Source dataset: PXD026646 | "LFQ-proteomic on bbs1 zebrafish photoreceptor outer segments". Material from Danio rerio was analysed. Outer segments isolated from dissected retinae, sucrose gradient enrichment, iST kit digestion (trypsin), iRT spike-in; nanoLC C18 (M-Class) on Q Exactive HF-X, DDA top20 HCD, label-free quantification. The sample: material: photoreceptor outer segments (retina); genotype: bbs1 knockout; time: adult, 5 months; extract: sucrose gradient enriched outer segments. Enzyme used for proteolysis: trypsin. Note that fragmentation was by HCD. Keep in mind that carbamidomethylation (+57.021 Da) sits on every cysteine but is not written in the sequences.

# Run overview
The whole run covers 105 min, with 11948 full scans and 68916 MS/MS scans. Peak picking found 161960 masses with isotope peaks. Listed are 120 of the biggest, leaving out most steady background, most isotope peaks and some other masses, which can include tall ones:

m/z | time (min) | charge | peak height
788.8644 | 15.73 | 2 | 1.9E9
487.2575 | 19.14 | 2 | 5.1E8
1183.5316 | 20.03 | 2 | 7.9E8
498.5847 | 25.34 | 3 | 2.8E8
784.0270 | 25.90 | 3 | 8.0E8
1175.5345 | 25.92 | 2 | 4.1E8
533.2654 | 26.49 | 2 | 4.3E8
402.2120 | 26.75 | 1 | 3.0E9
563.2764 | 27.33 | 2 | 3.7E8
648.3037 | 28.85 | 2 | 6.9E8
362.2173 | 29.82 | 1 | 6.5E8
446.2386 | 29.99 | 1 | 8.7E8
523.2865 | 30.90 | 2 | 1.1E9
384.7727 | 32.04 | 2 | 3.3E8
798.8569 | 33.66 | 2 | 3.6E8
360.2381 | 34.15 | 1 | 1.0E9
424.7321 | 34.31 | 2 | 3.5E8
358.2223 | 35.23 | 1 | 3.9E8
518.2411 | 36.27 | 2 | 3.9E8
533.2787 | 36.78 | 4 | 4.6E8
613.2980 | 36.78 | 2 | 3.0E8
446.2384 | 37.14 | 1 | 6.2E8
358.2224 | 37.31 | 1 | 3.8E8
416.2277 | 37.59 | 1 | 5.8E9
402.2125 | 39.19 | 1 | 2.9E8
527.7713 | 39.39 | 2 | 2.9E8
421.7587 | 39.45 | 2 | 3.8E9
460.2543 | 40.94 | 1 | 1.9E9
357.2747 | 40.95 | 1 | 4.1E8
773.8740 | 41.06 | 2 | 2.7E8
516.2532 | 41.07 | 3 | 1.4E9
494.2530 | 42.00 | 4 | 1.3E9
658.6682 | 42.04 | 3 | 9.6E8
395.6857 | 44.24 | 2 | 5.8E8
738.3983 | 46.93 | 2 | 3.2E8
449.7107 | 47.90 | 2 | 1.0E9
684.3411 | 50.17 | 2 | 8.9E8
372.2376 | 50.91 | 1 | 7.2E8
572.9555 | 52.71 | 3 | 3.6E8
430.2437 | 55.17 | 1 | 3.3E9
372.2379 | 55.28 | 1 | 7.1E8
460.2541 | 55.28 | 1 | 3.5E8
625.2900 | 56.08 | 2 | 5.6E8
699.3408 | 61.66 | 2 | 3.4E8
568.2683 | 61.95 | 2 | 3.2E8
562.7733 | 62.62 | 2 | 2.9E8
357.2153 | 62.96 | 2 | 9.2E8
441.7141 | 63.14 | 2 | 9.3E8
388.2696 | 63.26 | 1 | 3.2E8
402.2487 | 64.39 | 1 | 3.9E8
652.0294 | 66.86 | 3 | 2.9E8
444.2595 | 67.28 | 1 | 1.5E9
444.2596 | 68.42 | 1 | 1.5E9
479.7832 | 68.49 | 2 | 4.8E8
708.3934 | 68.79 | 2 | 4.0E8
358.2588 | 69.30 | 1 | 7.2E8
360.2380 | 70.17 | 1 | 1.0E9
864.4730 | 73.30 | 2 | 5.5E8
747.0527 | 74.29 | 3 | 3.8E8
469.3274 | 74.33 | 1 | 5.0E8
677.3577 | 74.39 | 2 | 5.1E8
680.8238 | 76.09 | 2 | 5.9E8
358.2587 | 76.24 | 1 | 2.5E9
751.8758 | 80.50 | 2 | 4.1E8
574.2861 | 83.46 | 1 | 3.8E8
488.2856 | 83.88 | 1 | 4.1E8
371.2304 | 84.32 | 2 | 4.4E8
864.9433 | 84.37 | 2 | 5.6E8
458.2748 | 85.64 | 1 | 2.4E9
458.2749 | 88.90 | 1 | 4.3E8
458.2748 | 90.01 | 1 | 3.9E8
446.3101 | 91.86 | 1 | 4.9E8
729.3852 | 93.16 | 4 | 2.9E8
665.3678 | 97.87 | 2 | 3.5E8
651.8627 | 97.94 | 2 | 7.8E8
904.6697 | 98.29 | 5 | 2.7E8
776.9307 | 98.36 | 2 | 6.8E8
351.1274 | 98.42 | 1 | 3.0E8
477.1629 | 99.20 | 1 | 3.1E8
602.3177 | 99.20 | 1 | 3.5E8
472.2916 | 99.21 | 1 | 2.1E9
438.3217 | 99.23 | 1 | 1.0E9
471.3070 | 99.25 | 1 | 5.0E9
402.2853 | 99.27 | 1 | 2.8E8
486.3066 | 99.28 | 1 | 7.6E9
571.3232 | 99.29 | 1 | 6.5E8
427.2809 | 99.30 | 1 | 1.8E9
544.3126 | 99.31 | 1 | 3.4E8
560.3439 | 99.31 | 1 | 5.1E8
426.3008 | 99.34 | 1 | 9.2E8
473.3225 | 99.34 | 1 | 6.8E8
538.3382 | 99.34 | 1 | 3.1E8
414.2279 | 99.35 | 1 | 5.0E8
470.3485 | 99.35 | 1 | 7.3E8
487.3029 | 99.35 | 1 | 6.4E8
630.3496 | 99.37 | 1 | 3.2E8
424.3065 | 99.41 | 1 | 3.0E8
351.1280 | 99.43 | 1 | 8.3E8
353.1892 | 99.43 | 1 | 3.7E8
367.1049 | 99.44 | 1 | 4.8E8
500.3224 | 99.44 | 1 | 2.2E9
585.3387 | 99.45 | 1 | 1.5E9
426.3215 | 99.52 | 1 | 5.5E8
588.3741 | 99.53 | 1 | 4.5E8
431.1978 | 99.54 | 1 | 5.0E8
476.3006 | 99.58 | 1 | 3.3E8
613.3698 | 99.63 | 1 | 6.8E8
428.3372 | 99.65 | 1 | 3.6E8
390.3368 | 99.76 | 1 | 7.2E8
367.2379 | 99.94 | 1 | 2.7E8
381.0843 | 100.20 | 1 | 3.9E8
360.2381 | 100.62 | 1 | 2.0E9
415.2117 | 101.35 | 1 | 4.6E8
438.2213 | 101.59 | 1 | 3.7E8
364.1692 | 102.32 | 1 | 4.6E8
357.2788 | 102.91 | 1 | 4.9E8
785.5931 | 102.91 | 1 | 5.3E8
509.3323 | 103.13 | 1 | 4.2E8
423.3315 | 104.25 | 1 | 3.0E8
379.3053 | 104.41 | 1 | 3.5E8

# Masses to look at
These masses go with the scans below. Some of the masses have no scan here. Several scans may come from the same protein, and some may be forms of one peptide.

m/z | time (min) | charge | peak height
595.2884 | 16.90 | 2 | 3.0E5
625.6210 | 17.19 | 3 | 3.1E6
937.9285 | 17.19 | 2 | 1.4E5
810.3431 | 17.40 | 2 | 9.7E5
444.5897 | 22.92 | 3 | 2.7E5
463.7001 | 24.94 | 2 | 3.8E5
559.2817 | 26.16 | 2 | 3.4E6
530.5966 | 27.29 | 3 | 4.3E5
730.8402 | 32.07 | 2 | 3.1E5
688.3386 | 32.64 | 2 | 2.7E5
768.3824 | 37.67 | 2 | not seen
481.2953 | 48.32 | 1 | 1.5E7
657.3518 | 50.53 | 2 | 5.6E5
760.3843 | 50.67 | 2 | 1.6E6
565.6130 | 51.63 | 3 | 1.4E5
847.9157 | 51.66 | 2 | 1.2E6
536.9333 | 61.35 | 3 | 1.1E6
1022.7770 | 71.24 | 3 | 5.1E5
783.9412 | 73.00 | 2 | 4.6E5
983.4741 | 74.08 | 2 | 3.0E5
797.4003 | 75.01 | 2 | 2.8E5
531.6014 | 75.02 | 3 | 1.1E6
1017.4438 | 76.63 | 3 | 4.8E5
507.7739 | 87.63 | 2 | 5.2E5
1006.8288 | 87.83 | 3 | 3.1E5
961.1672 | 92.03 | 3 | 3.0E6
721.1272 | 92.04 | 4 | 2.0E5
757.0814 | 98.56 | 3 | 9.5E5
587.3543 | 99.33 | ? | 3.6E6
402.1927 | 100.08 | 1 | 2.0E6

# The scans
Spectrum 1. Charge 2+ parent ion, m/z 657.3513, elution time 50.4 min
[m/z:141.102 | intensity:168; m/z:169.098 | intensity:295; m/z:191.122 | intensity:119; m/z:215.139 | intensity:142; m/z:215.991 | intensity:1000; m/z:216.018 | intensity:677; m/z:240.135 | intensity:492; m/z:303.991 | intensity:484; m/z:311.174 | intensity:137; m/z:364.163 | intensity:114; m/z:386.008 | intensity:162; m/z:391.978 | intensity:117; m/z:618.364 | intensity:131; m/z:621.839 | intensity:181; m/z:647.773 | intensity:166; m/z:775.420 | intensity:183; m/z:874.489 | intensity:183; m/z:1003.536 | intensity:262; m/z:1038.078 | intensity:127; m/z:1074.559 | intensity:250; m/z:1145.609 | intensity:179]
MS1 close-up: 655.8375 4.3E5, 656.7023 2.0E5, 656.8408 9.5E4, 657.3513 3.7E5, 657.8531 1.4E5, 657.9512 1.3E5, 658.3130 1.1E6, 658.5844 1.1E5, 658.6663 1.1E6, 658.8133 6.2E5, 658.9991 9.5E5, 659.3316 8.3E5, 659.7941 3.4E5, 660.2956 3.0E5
Peak assignments: y7 = 775.420, y8 = 874.489, y9 = 1003.536, y10 = 1074.559, y11 = 1145.609, y12++ = 621.839, b2 = 169.098, b3 = 240.135, b4 = 311.174, a2 = 141.102
Plausible peptides:
- APAAEVTAVVEEK: firm

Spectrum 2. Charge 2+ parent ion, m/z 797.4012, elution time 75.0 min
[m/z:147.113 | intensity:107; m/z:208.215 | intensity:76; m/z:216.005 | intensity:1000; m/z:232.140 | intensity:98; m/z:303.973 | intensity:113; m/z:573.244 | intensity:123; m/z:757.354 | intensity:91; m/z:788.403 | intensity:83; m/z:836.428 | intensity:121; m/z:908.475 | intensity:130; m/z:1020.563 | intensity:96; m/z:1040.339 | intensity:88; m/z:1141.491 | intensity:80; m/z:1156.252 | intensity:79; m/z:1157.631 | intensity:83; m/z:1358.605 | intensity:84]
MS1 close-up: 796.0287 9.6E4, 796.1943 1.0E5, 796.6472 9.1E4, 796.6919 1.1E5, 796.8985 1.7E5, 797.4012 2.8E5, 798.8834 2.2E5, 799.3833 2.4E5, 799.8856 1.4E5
Peak assignments: y1 = 147.113, y7 = 836.428, y9 = 1020.563, y10 = 1157.631, b5 = 573.244, b7 = 757.354
Plausible peptides:
- NSSFHIAPMTFNVK at M+1: good

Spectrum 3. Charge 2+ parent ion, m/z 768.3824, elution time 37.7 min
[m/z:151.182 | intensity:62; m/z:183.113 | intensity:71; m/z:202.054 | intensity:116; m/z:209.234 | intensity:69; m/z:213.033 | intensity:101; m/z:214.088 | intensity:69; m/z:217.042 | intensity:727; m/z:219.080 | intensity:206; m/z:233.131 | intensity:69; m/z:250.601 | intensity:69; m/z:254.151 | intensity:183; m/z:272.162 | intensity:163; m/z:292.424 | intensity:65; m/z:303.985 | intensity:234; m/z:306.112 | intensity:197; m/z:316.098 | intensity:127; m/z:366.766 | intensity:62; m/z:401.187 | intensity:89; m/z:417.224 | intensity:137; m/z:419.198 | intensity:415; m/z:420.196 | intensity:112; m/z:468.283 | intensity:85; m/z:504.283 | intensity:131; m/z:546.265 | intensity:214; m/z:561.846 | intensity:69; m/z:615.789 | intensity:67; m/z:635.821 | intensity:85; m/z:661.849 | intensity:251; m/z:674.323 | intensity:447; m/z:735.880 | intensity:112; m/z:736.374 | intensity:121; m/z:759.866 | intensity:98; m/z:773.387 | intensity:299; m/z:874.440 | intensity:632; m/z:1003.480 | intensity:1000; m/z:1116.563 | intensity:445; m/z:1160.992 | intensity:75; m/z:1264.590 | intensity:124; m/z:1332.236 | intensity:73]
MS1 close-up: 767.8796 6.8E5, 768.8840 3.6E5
Peak assignments: y3 = 417.224, y4 = 546.265, y5 = 674.323, y6 = 773.387, y7 = 874.440, y8 = 1003.480, y9 = 1116.563, b3 = 272.162, b4 = 419.198, b2-H2O = 183.113, b3-H2O = 254.151, b4-H2O = 401.187, b5-CH4SO = 468.283, precursor-CH4SO++ = 735.880, internal AM(+15.99) = 219.080, internal SAM(+15.99) = 306.112
Plausible peptides:
- LSAM(+15.99)IETVQENQR at M+1: firm

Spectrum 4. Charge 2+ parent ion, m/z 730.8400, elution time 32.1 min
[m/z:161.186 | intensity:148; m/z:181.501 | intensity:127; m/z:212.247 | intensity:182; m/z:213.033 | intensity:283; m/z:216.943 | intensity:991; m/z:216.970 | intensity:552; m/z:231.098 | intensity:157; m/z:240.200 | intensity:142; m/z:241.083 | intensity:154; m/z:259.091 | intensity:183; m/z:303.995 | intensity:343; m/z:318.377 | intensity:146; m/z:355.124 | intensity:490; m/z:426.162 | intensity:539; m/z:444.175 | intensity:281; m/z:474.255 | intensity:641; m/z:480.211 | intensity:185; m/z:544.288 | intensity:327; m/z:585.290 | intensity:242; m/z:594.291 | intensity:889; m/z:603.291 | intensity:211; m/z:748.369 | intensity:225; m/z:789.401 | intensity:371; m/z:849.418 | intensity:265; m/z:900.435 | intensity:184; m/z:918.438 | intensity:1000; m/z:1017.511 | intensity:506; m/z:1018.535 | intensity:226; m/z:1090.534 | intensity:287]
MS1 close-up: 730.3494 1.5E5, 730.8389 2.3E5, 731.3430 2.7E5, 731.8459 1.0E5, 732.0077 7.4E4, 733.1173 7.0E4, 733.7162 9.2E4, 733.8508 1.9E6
Peak assignments: y4 = 474.255, y5 = 603.291, y7 = 789.401, y8 = 918.438, y9 = 1017.511, b2 = 259.091, b4 = 444.175, y5-H2O = 585.290, y8-H2O = 900.435, b2-H2O = 241.083, b3-H2O = 355.124, b4-H2O = 426.162, a2 = 231.098
Plausible peptides:
- EENAVESVEPTEK: firm

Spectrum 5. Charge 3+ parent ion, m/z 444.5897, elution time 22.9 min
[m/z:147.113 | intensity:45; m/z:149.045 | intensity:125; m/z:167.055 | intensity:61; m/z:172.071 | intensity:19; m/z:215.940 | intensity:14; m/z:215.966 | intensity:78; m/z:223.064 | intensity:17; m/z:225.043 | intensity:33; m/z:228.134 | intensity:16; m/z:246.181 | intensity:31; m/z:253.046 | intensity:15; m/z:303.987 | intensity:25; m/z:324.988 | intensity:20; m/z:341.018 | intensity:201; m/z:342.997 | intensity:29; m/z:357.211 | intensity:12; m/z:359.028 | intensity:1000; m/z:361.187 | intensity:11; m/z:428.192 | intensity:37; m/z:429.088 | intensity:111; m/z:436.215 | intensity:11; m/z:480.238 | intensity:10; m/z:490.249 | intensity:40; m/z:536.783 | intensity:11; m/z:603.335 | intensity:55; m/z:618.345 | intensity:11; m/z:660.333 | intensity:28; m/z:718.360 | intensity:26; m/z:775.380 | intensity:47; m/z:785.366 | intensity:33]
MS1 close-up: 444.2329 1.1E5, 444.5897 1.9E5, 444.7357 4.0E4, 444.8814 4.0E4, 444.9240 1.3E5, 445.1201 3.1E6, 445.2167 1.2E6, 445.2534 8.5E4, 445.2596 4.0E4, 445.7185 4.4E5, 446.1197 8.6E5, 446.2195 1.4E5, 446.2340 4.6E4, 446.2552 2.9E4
Peak assignments: y1 = 147.113, b6++ = 361.187, b8++ = 480.238, b9++ = 536.783
Plausible peptides:
- RLEANHTHLLK: good
Further peaks fit a co-eluting peptide: NGDLDEVK, charge 2, m/z 445.22; its peaks: b2 = 172.071, y2 = 246.181, y4 = 490.249, y5 = 603.335, y6 = 718.360, y7 = 775.380

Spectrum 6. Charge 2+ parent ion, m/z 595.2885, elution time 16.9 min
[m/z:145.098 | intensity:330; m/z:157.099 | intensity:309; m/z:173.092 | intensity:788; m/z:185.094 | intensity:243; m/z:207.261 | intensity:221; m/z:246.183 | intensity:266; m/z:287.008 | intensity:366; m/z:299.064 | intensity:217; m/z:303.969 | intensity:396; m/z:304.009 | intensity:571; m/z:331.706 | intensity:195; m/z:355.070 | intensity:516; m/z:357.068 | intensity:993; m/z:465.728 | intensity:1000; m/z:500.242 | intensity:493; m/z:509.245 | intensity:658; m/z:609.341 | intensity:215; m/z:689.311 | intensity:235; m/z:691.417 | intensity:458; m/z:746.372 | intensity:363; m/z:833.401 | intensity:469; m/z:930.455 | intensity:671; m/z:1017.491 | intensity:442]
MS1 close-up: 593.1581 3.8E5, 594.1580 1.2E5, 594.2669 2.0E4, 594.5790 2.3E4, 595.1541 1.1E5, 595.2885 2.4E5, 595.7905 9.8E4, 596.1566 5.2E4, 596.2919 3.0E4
Peak assignments: y2 = 246.183, y7 = 746.372, y8 = 833.401, y9 = 930.455, y9++ = 465.728, y10 = 1017.491, y10++ = 509.245, b2 = 173.092, y10-H2O++ = 500.242, a2 = 145.098, internal SP-CO = 157.099, internal SP = 185.094
Plausible peptides:
- TASPSGEQGEVK: good

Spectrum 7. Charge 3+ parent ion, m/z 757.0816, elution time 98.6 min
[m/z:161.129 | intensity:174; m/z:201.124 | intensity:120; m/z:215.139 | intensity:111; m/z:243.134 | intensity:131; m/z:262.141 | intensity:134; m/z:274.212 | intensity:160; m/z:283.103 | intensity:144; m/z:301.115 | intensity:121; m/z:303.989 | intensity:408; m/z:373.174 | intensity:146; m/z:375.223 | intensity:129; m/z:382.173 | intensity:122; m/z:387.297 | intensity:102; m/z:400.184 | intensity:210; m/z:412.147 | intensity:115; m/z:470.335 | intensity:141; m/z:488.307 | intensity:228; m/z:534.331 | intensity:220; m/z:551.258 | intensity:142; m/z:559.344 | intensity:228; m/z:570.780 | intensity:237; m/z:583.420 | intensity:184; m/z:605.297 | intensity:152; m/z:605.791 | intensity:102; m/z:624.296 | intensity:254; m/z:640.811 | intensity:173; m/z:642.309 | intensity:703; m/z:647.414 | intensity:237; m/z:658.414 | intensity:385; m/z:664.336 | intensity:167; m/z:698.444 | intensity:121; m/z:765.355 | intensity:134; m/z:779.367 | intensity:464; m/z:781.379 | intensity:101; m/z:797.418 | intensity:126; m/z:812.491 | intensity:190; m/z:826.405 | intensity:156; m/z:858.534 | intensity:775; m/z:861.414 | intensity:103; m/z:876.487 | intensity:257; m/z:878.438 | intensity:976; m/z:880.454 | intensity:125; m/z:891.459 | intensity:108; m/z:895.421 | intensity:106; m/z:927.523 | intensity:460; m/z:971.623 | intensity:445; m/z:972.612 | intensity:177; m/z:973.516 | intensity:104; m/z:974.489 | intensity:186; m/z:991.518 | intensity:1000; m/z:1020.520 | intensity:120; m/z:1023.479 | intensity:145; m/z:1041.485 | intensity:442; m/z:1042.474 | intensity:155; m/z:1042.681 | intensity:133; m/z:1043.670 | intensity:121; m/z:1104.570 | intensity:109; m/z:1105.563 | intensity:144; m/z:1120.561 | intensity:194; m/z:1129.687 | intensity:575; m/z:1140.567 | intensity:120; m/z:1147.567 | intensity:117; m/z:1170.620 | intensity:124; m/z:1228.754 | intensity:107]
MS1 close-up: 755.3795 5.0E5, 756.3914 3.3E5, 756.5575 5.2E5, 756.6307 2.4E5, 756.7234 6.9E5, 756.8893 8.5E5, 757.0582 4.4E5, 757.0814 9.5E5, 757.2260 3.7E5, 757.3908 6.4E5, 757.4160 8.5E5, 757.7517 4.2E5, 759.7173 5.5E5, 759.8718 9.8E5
Peak assignments: y2 = 262.141, y3 = 375.223, y4 = 488.307, y5 = 559.344, y6 = 658.414, y8 = 858.534, y9 = 971.623, y11 = 1129.687, y12 = 1228.754, b4 = 373.174, b7 = 642.309, b9 = 826.405, b11 = 1041.485, b12 = 1140.567, b7-H2O = 624.296, b10-H2O = 895.421, b11-H2O = 1023.479, internal PSSQ = 400.184
Plausible peptides:
- SPTSPTAPSSQVSAITVVALLDK: firm

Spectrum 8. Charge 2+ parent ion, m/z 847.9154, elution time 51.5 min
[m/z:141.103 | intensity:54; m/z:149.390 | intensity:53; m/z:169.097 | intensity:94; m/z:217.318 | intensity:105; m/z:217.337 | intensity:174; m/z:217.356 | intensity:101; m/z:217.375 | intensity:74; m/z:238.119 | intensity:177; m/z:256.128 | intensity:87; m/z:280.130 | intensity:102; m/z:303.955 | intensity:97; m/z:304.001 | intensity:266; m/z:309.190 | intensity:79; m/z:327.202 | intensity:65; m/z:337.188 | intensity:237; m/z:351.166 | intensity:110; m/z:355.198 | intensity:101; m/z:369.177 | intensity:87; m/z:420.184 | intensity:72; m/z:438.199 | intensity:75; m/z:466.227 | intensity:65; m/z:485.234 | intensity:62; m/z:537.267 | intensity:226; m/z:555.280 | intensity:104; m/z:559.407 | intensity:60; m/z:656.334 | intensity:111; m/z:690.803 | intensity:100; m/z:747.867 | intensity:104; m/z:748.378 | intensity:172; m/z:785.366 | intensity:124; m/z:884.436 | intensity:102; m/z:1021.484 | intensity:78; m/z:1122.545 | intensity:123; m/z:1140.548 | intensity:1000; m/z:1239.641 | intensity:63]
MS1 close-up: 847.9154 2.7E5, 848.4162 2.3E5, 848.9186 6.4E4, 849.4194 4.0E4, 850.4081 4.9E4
Peak assignments: y4 = 485.234, y11 = 1140.548, y12 = 1239.641, y15++ = 747.867, b4 = 369.177, b6 = 555.280, y11-H2O = 1122.545, b3-H2O = 280.130, b4-H2O = 351.166, b5-H2O = 438.199, b6-H2O = 537.267, internal AP-CO = 141.103, internal AP = 169.097, internal PAS-H2O = 238.119, internal PAS = 256.128, internal PASV = 355.198
Plausible peptides:
- EAPASVPSTEAAVEVHT: good

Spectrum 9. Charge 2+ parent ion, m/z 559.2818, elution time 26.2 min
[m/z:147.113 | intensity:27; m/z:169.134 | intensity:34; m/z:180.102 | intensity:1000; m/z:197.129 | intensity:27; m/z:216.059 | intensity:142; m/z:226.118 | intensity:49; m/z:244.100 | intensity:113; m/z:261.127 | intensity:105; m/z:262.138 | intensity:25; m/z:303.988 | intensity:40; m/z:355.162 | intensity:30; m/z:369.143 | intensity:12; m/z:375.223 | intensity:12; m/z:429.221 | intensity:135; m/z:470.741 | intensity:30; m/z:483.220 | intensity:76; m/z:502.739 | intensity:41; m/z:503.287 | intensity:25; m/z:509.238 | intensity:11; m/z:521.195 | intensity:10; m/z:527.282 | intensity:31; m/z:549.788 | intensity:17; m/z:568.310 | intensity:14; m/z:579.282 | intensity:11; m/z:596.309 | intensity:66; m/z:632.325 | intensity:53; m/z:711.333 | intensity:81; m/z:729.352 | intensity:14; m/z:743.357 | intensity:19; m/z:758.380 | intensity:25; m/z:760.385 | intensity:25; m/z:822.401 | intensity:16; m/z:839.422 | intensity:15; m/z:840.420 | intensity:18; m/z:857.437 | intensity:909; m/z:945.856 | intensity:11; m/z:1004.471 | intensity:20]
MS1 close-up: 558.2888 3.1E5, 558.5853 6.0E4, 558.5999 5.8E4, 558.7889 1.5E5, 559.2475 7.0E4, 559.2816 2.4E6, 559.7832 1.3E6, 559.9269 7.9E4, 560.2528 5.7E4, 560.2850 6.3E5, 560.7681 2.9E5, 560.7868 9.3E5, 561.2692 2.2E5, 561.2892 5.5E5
Peak assignments: y1 = 147.113, y2 = 262.138, y3 = 375.223, y4 = 503.287, y5 = 632.325, y6 = 760.385, y7 = 857.437, y7++ = 429.221, y8 = 1004.471, y8++ = 502.739, b2 = 261.127, y6-NH3 = 743.357, y7-H2O = 839.422, y8-CH4SO++ = 470.741, b2-CH4SO = 197.129, precursor-CH4SO++ = 527.282, internal PQ = 226.118, internal PQE = 355.162, internal PQEQ = 483.220, internal PQEQID = 711.333
Plausible peptides:
- IM(+15.99)PQEQIDK: firm

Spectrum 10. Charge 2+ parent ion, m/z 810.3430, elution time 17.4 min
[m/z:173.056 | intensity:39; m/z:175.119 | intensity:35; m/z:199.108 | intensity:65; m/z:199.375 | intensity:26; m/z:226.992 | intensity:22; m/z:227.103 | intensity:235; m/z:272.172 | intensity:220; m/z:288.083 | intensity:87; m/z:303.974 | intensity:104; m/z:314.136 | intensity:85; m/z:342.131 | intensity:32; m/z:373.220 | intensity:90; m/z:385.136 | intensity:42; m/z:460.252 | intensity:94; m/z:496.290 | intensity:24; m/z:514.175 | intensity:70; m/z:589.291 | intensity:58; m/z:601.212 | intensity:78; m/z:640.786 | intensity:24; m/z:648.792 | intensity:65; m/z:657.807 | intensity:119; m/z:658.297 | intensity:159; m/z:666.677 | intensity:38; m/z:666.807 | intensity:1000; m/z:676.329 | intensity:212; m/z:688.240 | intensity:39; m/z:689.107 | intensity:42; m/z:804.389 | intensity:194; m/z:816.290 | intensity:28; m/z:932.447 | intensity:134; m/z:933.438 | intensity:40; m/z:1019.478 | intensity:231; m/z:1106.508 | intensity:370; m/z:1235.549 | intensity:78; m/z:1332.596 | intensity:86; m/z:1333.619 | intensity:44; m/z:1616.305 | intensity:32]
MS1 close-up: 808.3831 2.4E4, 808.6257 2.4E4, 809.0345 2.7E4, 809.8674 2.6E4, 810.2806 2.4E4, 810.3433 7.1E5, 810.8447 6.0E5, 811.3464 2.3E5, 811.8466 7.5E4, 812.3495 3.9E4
Peak assignments: y1 = 175.119, y2 = 272.172, y3 = 373.220, y4 = 460.252, y5 = 589.291, y6 = 676.329, y7 = 804.389, y8 = 932.447, y9 = 1019.478, y10 = 1106.508, y11 = 1235.549, y12 = 1332.596, y12++ = 666.807, b2 = 173.056, b3 = 288.083, b4 = 385.136, b5 = 514.175, b6 = 601.212, b7 = 688.240, y12-H2O++ = 657.807, y12-NH3++ = 658.297, internal TP = 199.108, internal PE = 227.103, internal PES = 314.136, internal DPE = 342.131
Plausible peptides:
- DGDPESSQQSESTPR: firm

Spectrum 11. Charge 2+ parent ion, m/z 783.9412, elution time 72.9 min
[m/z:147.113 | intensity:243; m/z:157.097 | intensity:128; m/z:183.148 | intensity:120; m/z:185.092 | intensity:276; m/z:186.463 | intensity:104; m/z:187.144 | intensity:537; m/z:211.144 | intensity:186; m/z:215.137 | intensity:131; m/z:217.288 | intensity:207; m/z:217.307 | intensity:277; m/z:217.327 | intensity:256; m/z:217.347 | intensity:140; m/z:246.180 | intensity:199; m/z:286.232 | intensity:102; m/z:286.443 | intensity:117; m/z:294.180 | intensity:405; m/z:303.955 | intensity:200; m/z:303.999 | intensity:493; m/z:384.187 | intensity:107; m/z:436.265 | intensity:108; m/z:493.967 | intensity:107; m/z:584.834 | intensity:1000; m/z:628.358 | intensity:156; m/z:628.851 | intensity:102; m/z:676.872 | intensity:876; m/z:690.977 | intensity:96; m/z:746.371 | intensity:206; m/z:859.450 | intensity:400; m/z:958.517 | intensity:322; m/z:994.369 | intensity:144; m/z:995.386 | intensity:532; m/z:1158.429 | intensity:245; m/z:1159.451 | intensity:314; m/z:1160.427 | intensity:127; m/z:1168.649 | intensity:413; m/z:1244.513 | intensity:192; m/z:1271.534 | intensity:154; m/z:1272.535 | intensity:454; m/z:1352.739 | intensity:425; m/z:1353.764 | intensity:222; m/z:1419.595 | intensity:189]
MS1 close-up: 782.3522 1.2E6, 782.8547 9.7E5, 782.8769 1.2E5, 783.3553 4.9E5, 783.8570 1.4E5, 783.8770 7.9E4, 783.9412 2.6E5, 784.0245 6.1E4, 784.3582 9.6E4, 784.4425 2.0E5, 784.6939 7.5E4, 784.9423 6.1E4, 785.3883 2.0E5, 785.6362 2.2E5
Peak assignments: y1 = 147.113, y2 = 246.180, y6 = 746.371, y7 = 859.450, y8 = 958.517, y10 = 1168.649, y10++ = 584.834, y11++ = 628.358, y12 = 1352.739, y12++ = 676.872, b2 = 215.137, b3-H2O = 294.180, a2 = 187.144, internal PS-CO = 157.097, internal IP-CO = 183.148, internal PS = 185.092, internal IP = 211.144
Plausible peptides:
- TIPSPLVLNQEEVK: firm

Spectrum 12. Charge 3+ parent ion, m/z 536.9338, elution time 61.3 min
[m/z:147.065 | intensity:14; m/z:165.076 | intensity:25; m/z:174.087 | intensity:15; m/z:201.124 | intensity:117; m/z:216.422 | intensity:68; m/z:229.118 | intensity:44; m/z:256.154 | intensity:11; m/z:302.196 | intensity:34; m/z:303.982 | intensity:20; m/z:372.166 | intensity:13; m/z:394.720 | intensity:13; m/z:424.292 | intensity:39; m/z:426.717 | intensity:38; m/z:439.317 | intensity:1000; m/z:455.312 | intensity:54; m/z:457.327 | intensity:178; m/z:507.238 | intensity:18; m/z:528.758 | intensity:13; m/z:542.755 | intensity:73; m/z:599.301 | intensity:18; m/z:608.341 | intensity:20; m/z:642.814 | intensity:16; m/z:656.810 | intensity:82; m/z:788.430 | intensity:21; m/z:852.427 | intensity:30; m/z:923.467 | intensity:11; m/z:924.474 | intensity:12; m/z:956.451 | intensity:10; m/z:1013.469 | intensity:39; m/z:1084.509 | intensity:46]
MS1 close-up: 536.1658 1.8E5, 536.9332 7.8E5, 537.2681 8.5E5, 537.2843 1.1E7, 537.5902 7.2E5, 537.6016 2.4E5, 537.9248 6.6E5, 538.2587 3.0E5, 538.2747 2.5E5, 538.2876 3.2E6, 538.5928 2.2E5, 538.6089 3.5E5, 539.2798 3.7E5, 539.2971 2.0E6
Peak assignments: y5 = 608.341, y7 = 852.427, y7++ = 426.717, y8 = 923.467, y7-CH4SO = 788.430, y7-CH4SO++ = 394.720, b10-H2O = 1084.509, b10-H2O++ = 542.755, a2 = 174.087, y8 M+1 = 924.474
Plausible peptides:
- NSSFHIAPM(+15.99)TFNVK: tentative

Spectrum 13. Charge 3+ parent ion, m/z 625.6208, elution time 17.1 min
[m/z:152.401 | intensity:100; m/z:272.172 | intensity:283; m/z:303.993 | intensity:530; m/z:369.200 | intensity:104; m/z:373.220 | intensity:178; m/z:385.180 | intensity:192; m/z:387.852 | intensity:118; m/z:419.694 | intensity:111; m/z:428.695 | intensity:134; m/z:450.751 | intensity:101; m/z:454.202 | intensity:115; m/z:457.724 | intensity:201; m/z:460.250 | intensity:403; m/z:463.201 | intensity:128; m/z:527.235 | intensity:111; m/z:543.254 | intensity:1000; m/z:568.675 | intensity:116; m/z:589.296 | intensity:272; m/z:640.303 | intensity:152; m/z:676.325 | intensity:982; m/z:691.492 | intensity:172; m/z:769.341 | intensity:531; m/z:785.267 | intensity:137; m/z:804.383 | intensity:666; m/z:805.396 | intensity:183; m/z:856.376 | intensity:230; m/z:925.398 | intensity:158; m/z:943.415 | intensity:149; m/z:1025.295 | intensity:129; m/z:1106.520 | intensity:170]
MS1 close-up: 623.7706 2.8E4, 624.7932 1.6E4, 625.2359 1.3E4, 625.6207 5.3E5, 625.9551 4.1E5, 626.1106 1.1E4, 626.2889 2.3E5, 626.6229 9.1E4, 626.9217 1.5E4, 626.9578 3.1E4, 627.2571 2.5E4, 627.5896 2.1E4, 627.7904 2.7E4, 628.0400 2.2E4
Compared with scan 10, the neutral mass is about 255.17 Da heavier. Recurring here: that scan's y2, y3, y4, y5, y6, y7 and y10. Shifted by that mass: scan 10's b3 to 543.254 (b5 here), b4 to 640.303 (b6 here), b5 to 769.341 (b7 here), b6 to 856.376 (b8 here), b7 to 943.415 (b9 here).
Peak assignments: y2 = 272.172, y3 = 373.220, y4 = 460.250, y5 = 589.296, y6 = 676.325, y7 = 804.383, y10 = 1106.520, b5 = 543.254, b6 = 640.303, b7 = 769.341, b7++ = 385.180, b8 = 856.376, b8++ = 428.695, b9 = 943.415, y8-H2O++ = 457.724, b8-H2O++ = 419.694, b9-H2O = 925.398, b9-H2O++ = 463.201, b10-H2O++ = 527.235
Plausible peptides:
- VRDGDPESSQQSESTPR: firm

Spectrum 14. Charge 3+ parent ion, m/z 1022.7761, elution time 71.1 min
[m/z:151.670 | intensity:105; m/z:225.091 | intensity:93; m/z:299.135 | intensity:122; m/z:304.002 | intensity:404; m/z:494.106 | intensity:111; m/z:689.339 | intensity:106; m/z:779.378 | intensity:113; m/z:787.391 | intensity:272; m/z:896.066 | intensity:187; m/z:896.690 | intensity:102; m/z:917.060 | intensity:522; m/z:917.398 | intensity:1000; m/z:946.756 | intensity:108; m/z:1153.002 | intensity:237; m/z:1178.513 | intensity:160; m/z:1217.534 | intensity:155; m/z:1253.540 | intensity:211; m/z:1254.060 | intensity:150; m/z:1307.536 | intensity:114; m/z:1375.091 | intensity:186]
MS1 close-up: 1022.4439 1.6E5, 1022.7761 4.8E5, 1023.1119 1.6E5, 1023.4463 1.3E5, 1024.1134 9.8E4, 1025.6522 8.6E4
Peak assignments: y7 = 787.391, y21++ = 1153.002, y22++ = 1217.534, y25++ = 1375.091, b4-H2O = 299.135
Plausible peptides:
- GATSPM(+15.99)AEGGSDSMVDLHEENFPGLESER at M+1: tentative

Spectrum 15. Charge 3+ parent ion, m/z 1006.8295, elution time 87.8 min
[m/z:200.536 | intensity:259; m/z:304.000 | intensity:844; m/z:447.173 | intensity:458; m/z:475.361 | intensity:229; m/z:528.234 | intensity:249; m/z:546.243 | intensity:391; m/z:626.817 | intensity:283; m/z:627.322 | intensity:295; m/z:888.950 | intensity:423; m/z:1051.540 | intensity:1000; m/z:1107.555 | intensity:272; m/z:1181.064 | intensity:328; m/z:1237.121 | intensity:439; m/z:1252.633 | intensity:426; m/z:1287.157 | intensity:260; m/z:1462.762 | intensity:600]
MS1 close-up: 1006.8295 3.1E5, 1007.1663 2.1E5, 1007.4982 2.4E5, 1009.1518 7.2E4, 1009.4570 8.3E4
Peak assignments: y11 = 1252.633, y11++ = 626.817, y13 = 1462.762, y16++ = 888.950, y19++ = 1051.540, y22++ = 1237.121, b4 = 447.173, b5 = 546.243, y20-NH3++ = 1107.555, b5-H2O = 528.234, y11++ M+1 = 627.322
Plausible peptides:
- TSEEVIEEPEVWGAPLPEQHLDSSLAR: tentative

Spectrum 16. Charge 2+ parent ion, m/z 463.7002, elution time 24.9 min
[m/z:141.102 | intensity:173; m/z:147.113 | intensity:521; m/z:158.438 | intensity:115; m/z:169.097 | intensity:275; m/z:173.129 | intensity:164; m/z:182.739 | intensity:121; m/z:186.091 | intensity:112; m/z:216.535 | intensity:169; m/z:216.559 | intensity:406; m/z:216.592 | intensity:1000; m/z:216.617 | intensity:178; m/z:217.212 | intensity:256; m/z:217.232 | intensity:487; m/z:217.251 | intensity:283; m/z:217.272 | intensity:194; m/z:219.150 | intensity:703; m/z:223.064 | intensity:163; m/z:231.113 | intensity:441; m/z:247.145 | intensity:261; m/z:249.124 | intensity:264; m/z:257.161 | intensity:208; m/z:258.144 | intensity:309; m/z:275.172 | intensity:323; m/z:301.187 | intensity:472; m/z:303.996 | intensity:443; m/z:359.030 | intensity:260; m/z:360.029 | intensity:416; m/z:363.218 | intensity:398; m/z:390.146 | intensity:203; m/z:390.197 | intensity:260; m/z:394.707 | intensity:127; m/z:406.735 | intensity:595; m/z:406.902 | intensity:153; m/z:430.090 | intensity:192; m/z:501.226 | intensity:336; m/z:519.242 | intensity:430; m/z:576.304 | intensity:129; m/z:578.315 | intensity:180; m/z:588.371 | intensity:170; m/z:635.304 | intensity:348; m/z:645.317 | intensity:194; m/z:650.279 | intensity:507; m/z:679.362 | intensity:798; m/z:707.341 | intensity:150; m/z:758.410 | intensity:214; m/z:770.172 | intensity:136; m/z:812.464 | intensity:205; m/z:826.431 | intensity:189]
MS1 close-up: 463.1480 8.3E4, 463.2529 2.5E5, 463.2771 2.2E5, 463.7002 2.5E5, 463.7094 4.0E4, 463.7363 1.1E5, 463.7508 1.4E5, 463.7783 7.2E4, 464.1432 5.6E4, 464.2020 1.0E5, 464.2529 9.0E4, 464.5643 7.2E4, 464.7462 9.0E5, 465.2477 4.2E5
Peak assignments: y1 = 147.113, y2 = 275.172, y3 = 390.197, y4 = 519.242, y5 = 650.279, y2-H2O = 257.161, y2-NH3 = 258.144, y4-H2O = 501.226, b3-H2O = 390.146, a2 = 249.124
Plausible peptides:
- EFMEDQK: good

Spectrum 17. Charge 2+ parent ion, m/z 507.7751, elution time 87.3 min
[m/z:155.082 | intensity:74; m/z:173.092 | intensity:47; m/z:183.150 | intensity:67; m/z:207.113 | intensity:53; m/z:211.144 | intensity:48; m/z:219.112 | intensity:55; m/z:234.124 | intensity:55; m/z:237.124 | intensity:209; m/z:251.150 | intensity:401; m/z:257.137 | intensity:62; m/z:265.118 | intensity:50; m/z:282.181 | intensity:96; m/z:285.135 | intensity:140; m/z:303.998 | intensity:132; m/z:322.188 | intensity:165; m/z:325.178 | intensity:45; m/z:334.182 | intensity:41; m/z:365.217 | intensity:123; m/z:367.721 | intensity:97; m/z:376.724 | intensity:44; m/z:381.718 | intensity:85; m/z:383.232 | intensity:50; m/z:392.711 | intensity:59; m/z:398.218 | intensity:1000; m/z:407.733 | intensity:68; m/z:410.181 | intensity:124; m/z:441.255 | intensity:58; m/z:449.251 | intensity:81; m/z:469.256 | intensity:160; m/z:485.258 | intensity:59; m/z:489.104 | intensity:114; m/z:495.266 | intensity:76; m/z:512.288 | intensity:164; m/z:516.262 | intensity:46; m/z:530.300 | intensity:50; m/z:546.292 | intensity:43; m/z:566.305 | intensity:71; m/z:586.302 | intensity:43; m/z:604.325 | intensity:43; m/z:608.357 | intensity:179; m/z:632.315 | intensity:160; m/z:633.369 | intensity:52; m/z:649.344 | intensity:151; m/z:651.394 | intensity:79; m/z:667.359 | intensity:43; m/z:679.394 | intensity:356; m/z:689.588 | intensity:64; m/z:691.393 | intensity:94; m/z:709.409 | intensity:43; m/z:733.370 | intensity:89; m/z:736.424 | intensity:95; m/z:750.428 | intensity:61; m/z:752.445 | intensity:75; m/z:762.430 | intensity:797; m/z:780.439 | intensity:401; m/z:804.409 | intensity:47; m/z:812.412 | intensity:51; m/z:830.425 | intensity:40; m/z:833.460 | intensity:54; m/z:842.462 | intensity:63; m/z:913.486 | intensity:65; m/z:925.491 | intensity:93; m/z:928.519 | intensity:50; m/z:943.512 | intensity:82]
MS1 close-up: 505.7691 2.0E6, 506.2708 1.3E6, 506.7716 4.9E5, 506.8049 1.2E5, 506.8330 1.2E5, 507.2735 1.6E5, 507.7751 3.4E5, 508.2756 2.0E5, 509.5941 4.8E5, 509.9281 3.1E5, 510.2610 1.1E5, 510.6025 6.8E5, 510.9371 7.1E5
Peak assignments: no assignments
Plausible peptides: none found

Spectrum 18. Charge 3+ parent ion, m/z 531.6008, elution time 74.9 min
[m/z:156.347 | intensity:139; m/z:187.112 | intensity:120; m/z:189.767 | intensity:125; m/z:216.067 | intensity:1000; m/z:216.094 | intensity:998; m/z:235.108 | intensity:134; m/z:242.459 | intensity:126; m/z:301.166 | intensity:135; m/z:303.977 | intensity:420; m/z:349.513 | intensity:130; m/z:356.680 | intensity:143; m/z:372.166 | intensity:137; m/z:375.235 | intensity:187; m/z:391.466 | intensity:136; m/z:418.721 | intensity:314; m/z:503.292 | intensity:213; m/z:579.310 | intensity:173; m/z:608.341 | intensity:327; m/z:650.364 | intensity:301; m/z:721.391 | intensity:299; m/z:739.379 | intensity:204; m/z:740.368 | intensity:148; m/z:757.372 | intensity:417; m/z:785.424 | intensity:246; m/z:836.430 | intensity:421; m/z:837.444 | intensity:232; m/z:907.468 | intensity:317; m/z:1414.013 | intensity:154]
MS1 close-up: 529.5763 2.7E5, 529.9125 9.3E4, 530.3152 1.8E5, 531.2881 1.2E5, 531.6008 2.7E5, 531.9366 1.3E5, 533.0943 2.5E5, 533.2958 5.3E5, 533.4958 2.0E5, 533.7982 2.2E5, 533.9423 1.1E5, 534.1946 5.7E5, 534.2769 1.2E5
Peak assignments: y5 = 608.341, y6 = 739.379, y7 = 836.430, y7++ = 418.721, y8 = 907.468, y10++ = 579.310, b7 = 757.372, internal SFH = 372.166
Plausible peptides:
- NSSFHIAPMTFNVK: good

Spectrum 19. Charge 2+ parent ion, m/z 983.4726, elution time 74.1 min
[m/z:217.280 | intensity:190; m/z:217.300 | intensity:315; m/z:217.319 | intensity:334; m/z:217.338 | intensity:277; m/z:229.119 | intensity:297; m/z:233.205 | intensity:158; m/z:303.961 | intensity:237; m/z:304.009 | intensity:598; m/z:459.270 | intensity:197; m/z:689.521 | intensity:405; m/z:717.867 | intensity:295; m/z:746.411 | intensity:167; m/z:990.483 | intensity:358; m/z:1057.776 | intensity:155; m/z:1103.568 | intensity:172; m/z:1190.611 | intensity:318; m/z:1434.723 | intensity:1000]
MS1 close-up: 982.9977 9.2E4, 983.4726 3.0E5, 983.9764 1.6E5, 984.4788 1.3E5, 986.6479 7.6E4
Peak assignments: y4 = 459.270, y7 = 746.411, y9 = 990.483, y10 = 1103.568, y11 = 1190.611, y13 = 1434.723, y13++ = 717.867, b2 = 229.119
Plausible peptides:
- VEESSPFSLDETSVNGIR: good

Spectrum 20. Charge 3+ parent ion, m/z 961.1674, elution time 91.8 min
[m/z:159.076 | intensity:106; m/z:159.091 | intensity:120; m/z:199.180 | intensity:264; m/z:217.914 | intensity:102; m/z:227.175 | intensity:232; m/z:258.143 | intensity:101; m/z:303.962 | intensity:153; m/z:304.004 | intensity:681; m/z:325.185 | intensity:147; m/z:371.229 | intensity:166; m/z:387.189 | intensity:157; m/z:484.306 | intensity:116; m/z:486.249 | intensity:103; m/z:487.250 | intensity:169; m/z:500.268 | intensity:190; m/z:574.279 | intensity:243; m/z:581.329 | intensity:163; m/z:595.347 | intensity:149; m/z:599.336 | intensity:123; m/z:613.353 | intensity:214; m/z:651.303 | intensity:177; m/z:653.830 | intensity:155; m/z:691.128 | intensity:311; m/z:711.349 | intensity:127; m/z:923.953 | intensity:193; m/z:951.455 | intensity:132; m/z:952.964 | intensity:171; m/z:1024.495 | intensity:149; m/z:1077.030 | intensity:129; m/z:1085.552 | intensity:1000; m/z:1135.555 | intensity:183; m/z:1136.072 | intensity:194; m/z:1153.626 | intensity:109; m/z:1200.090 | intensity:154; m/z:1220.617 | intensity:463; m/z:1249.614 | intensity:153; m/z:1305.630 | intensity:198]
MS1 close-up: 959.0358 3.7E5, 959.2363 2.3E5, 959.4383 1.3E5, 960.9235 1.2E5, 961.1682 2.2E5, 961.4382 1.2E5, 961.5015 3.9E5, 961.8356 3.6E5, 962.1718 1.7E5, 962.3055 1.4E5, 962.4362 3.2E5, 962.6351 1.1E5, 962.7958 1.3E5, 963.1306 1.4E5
Peak assignments: y4 = 487.250, y5 = 574.279, y6 = 711.349, y9 = 1024.495, y11 = 1220.617, y21++ = 1085.552, b2 = 227.175, b5 = 484.306, b6 = 613.353, y2-H2O = 258.143, y21-NH3++ = 1077.030, b6-H2O = 595.347, a2 = 199.180, internal SA = 159.076, internal PNI = 325.185, internal LSAV = 371.229, internal SAVE = 387.189
Plausible peptides:
- ILSAVEVPNIGGPDGELPVAELHSPNEK: good

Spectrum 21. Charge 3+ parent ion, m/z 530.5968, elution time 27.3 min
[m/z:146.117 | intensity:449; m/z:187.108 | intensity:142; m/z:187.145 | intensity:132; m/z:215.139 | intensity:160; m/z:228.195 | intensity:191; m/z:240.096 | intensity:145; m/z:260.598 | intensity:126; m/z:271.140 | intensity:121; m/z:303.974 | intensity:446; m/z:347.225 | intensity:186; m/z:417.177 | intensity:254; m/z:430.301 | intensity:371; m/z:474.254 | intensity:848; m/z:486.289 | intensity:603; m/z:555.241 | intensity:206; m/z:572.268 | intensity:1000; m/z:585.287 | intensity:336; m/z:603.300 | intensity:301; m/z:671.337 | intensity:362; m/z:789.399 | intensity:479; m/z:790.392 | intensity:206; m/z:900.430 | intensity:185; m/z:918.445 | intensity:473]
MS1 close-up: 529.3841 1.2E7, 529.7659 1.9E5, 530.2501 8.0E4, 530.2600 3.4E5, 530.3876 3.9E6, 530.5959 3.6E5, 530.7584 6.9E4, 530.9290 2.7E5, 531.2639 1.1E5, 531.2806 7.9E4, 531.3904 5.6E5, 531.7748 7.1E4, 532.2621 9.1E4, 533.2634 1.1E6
Peak assignments: y4 = 474.254, y5 = 603.300, y7 = 789.399, y8 = 918.445, b5 = 572.268, b6 = 671.337, y5-H2O = 585.287, y8-H2O = 900.430, b5-NH3 = 555.241, internal SV = 187.108
Plausible peptides:
- KEENAVESVEPTEK at M+1: good

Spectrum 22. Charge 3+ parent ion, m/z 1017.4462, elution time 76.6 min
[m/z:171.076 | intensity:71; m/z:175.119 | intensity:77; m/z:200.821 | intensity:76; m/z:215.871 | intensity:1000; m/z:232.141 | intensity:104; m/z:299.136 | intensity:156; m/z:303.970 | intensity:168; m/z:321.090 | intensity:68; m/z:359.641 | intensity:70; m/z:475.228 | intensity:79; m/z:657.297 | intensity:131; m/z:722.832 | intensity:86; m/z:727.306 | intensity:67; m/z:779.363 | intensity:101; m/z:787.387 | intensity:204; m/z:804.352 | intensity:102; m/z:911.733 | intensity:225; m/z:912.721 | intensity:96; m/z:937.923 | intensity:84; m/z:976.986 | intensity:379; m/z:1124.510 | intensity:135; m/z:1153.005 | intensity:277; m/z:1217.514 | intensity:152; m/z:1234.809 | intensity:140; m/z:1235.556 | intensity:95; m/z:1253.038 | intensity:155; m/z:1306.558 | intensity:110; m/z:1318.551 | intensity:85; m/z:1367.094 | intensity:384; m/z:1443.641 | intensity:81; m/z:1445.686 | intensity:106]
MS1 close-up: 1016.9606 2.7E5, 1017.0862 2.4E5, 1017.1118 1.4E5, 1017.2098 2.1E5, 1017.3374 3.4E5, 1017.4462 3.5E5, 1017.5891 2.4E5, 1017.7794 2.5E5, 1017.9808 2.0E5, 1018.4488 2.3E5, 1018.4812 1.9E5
Peak assignments: y1 = 175.119, y7 = 787.387, y11 = 1306.558, y12 = 1443.641, y20++ = 1124.510, y21++ = 1153.005, y22++ = 1217.514, y23++ = 1253.038, y24++ = 1318.551, y25++ = 1367.094, b4-H2O = 299.136, b8-H2O = 727.306
Plausible peptides:
- GATSPMAEGGSDSMVDLHEENFPGLESER at M+1: good

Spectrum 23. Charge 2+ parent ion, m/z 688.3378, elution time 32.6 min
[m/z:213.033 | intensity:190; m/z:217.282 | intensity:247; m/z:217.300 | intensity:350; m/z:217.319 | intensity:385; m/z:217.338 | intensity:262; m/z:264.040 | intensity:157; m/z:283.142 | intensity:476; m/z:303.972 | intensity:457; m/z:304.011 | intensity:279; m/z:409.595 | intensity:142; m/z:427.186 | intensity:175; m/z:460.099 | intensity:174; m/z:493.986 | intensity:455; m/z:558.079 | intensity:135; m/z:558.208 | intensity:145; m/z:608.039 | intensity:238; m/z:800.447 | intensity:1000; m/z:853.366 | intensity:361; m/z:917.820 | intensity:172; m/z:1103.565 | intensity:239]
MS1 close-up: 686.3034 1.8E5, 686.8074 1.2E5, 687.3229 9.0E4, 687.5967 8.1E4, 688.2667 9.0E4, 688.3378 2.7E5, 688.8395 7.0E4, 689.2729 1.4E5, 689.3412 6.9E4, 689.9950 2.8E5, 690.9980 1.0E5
Peak assignments: no assignments
Plausible peptides: no peptide assigned

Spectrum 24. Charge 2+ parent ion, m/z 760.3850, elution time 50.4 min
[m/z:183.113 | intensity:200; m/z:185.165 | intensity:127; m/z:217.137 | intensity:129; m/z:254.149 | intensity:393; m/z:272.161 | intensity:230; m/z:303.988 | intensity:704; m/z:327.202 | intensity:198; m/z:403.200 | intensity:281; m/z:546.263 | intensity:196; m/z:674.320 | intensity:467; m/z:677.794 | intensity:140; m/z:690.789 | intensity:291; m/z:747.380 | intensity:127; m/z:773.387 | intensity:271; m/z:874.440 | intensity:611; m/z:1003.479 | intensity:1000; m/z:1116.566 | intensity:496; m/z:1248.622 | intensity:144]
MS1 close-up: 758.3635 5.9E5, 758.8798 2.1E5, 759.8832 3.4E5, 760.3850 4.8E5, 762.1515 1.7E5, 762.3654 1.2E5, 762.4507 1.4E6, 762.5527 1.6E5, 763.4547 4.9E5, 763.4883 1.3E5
Peak assignments: y4 = 546.263, y5 = 674.320, y6 = 773.387, y7 = 874.440, y8 = 1003.479, y9 = 1116.566, b3 = 272.161, b4 = 403.200, b2-H2O = 183.113, b3-H2O = 254.149
Plausible peptides:
- LSAMIETVQENQR at M+1: firm

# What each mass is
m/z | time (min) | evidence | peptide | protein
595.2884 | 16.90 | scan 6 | TASPSGEQGEVK | si:dkey-56m19.5
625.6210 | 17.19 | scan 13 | VRDGDPESSQQSESTPR | cavin2a
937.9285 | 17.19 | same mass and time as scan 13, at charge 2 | VRDGDPESSQQSESTPR | cavin2a
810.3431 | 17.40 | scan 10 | DGDPESSQQSESTPR | cavin2a
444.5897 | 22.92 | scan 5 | RLEANHTHLLK | cavin2a
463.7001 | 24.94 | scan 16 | EFMEDQK | aif1l
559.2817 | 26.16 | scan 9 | IM(+15.99)PQEQIDK | cavin2a
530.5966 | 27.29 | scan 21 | KEENAVESVEPTEK at M+1 | si:dkey-56m19.5
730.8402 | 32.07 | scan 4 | EENAVESVEPTEK | si:dkey-56m19.5
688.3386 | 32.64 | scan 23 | not assigned | -
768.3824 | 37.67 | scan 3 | LSAM(+15.99)IETVQENQR at M+1 | cavin2a
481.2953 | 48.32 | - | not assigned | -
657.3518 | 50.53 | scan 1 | APAAEVTAVVEEK | si:dkey-56m19.5
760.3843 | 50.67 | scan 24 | LSAMIETVQENQR at M+1 | cavin2a
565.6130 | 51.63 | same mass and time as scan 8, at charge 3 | EAPASVPSTEAAVEVHT | cavin2a
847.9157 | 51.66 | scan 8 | EAPASVPSTEAAVEVHT | cavin2a
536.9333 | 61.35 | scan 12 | NSSFHIAPM(+15.99)TFNVK (uncertain) | cavin2a, if the peptide is right
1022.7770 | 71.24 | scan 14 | GATSPM(+15.99)AEGGSDSMVDLHEENFPGLESER at M+1 (uncertain) | cavin2a, if the peptide is right
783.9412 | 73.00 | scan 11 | TIPSPLVLNQEEVK | sgip1a
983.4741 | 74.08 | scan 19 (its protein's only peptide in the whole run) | VEESSPFSLDETSVNGIR | vmo1a (rests on one peptide)
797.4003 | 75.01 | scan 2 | NSSFHIAPMTFNVK at M+1 | cavin2a
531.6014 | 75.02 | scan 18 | NSSFHIAPMTFNVK | cavin2a
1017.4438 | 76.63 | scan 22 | GATSPMAEGGSDSMVDLHEENFPGLESER at M+1 | cavin2a
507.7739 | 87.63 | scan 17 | not assigned | -
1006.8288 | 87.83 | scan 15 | TSEEVIEEPEVWGAPLPEQHLDSSLAR (uncertain) | sgip1a, if the peptide is right
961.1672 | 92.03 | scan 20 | ILSAVEVPNIGGPDGELPVAELHSPNEK | cavin2a
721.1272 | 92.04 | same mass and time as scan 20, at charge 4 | ILSAVEVPNIGGPDGELPVAELHSPNEK | cavin2a
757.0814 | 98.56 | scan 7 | SPTSPTAPSSQVSAITVVALLDK | cavin2a
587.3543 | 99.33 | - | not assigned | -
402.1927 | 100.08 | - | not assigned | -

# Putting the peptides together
- Scans 1, 4, 6 and 21: 4 peptides of Uncharacterized protein si:dkey-56m19.5 (si:dkey-56m19.5, A0ACD6B7M3). These scans cover residues 21-34, 65-76 and 126-138 of its 526 residues.
- Scans 2, 3, 5, 7, 8, 9, 10, 13, 18, 20, 22 and 24: 10 peptides of Caveolae-associated protein 2a (cavin2a, F1Q688). These scans cover residues 60-95, 159-169, 235-263, 299-307, 324-337, 339-383 and 450-466 of its 466 residues. Scans 12 and 14 may belong here too.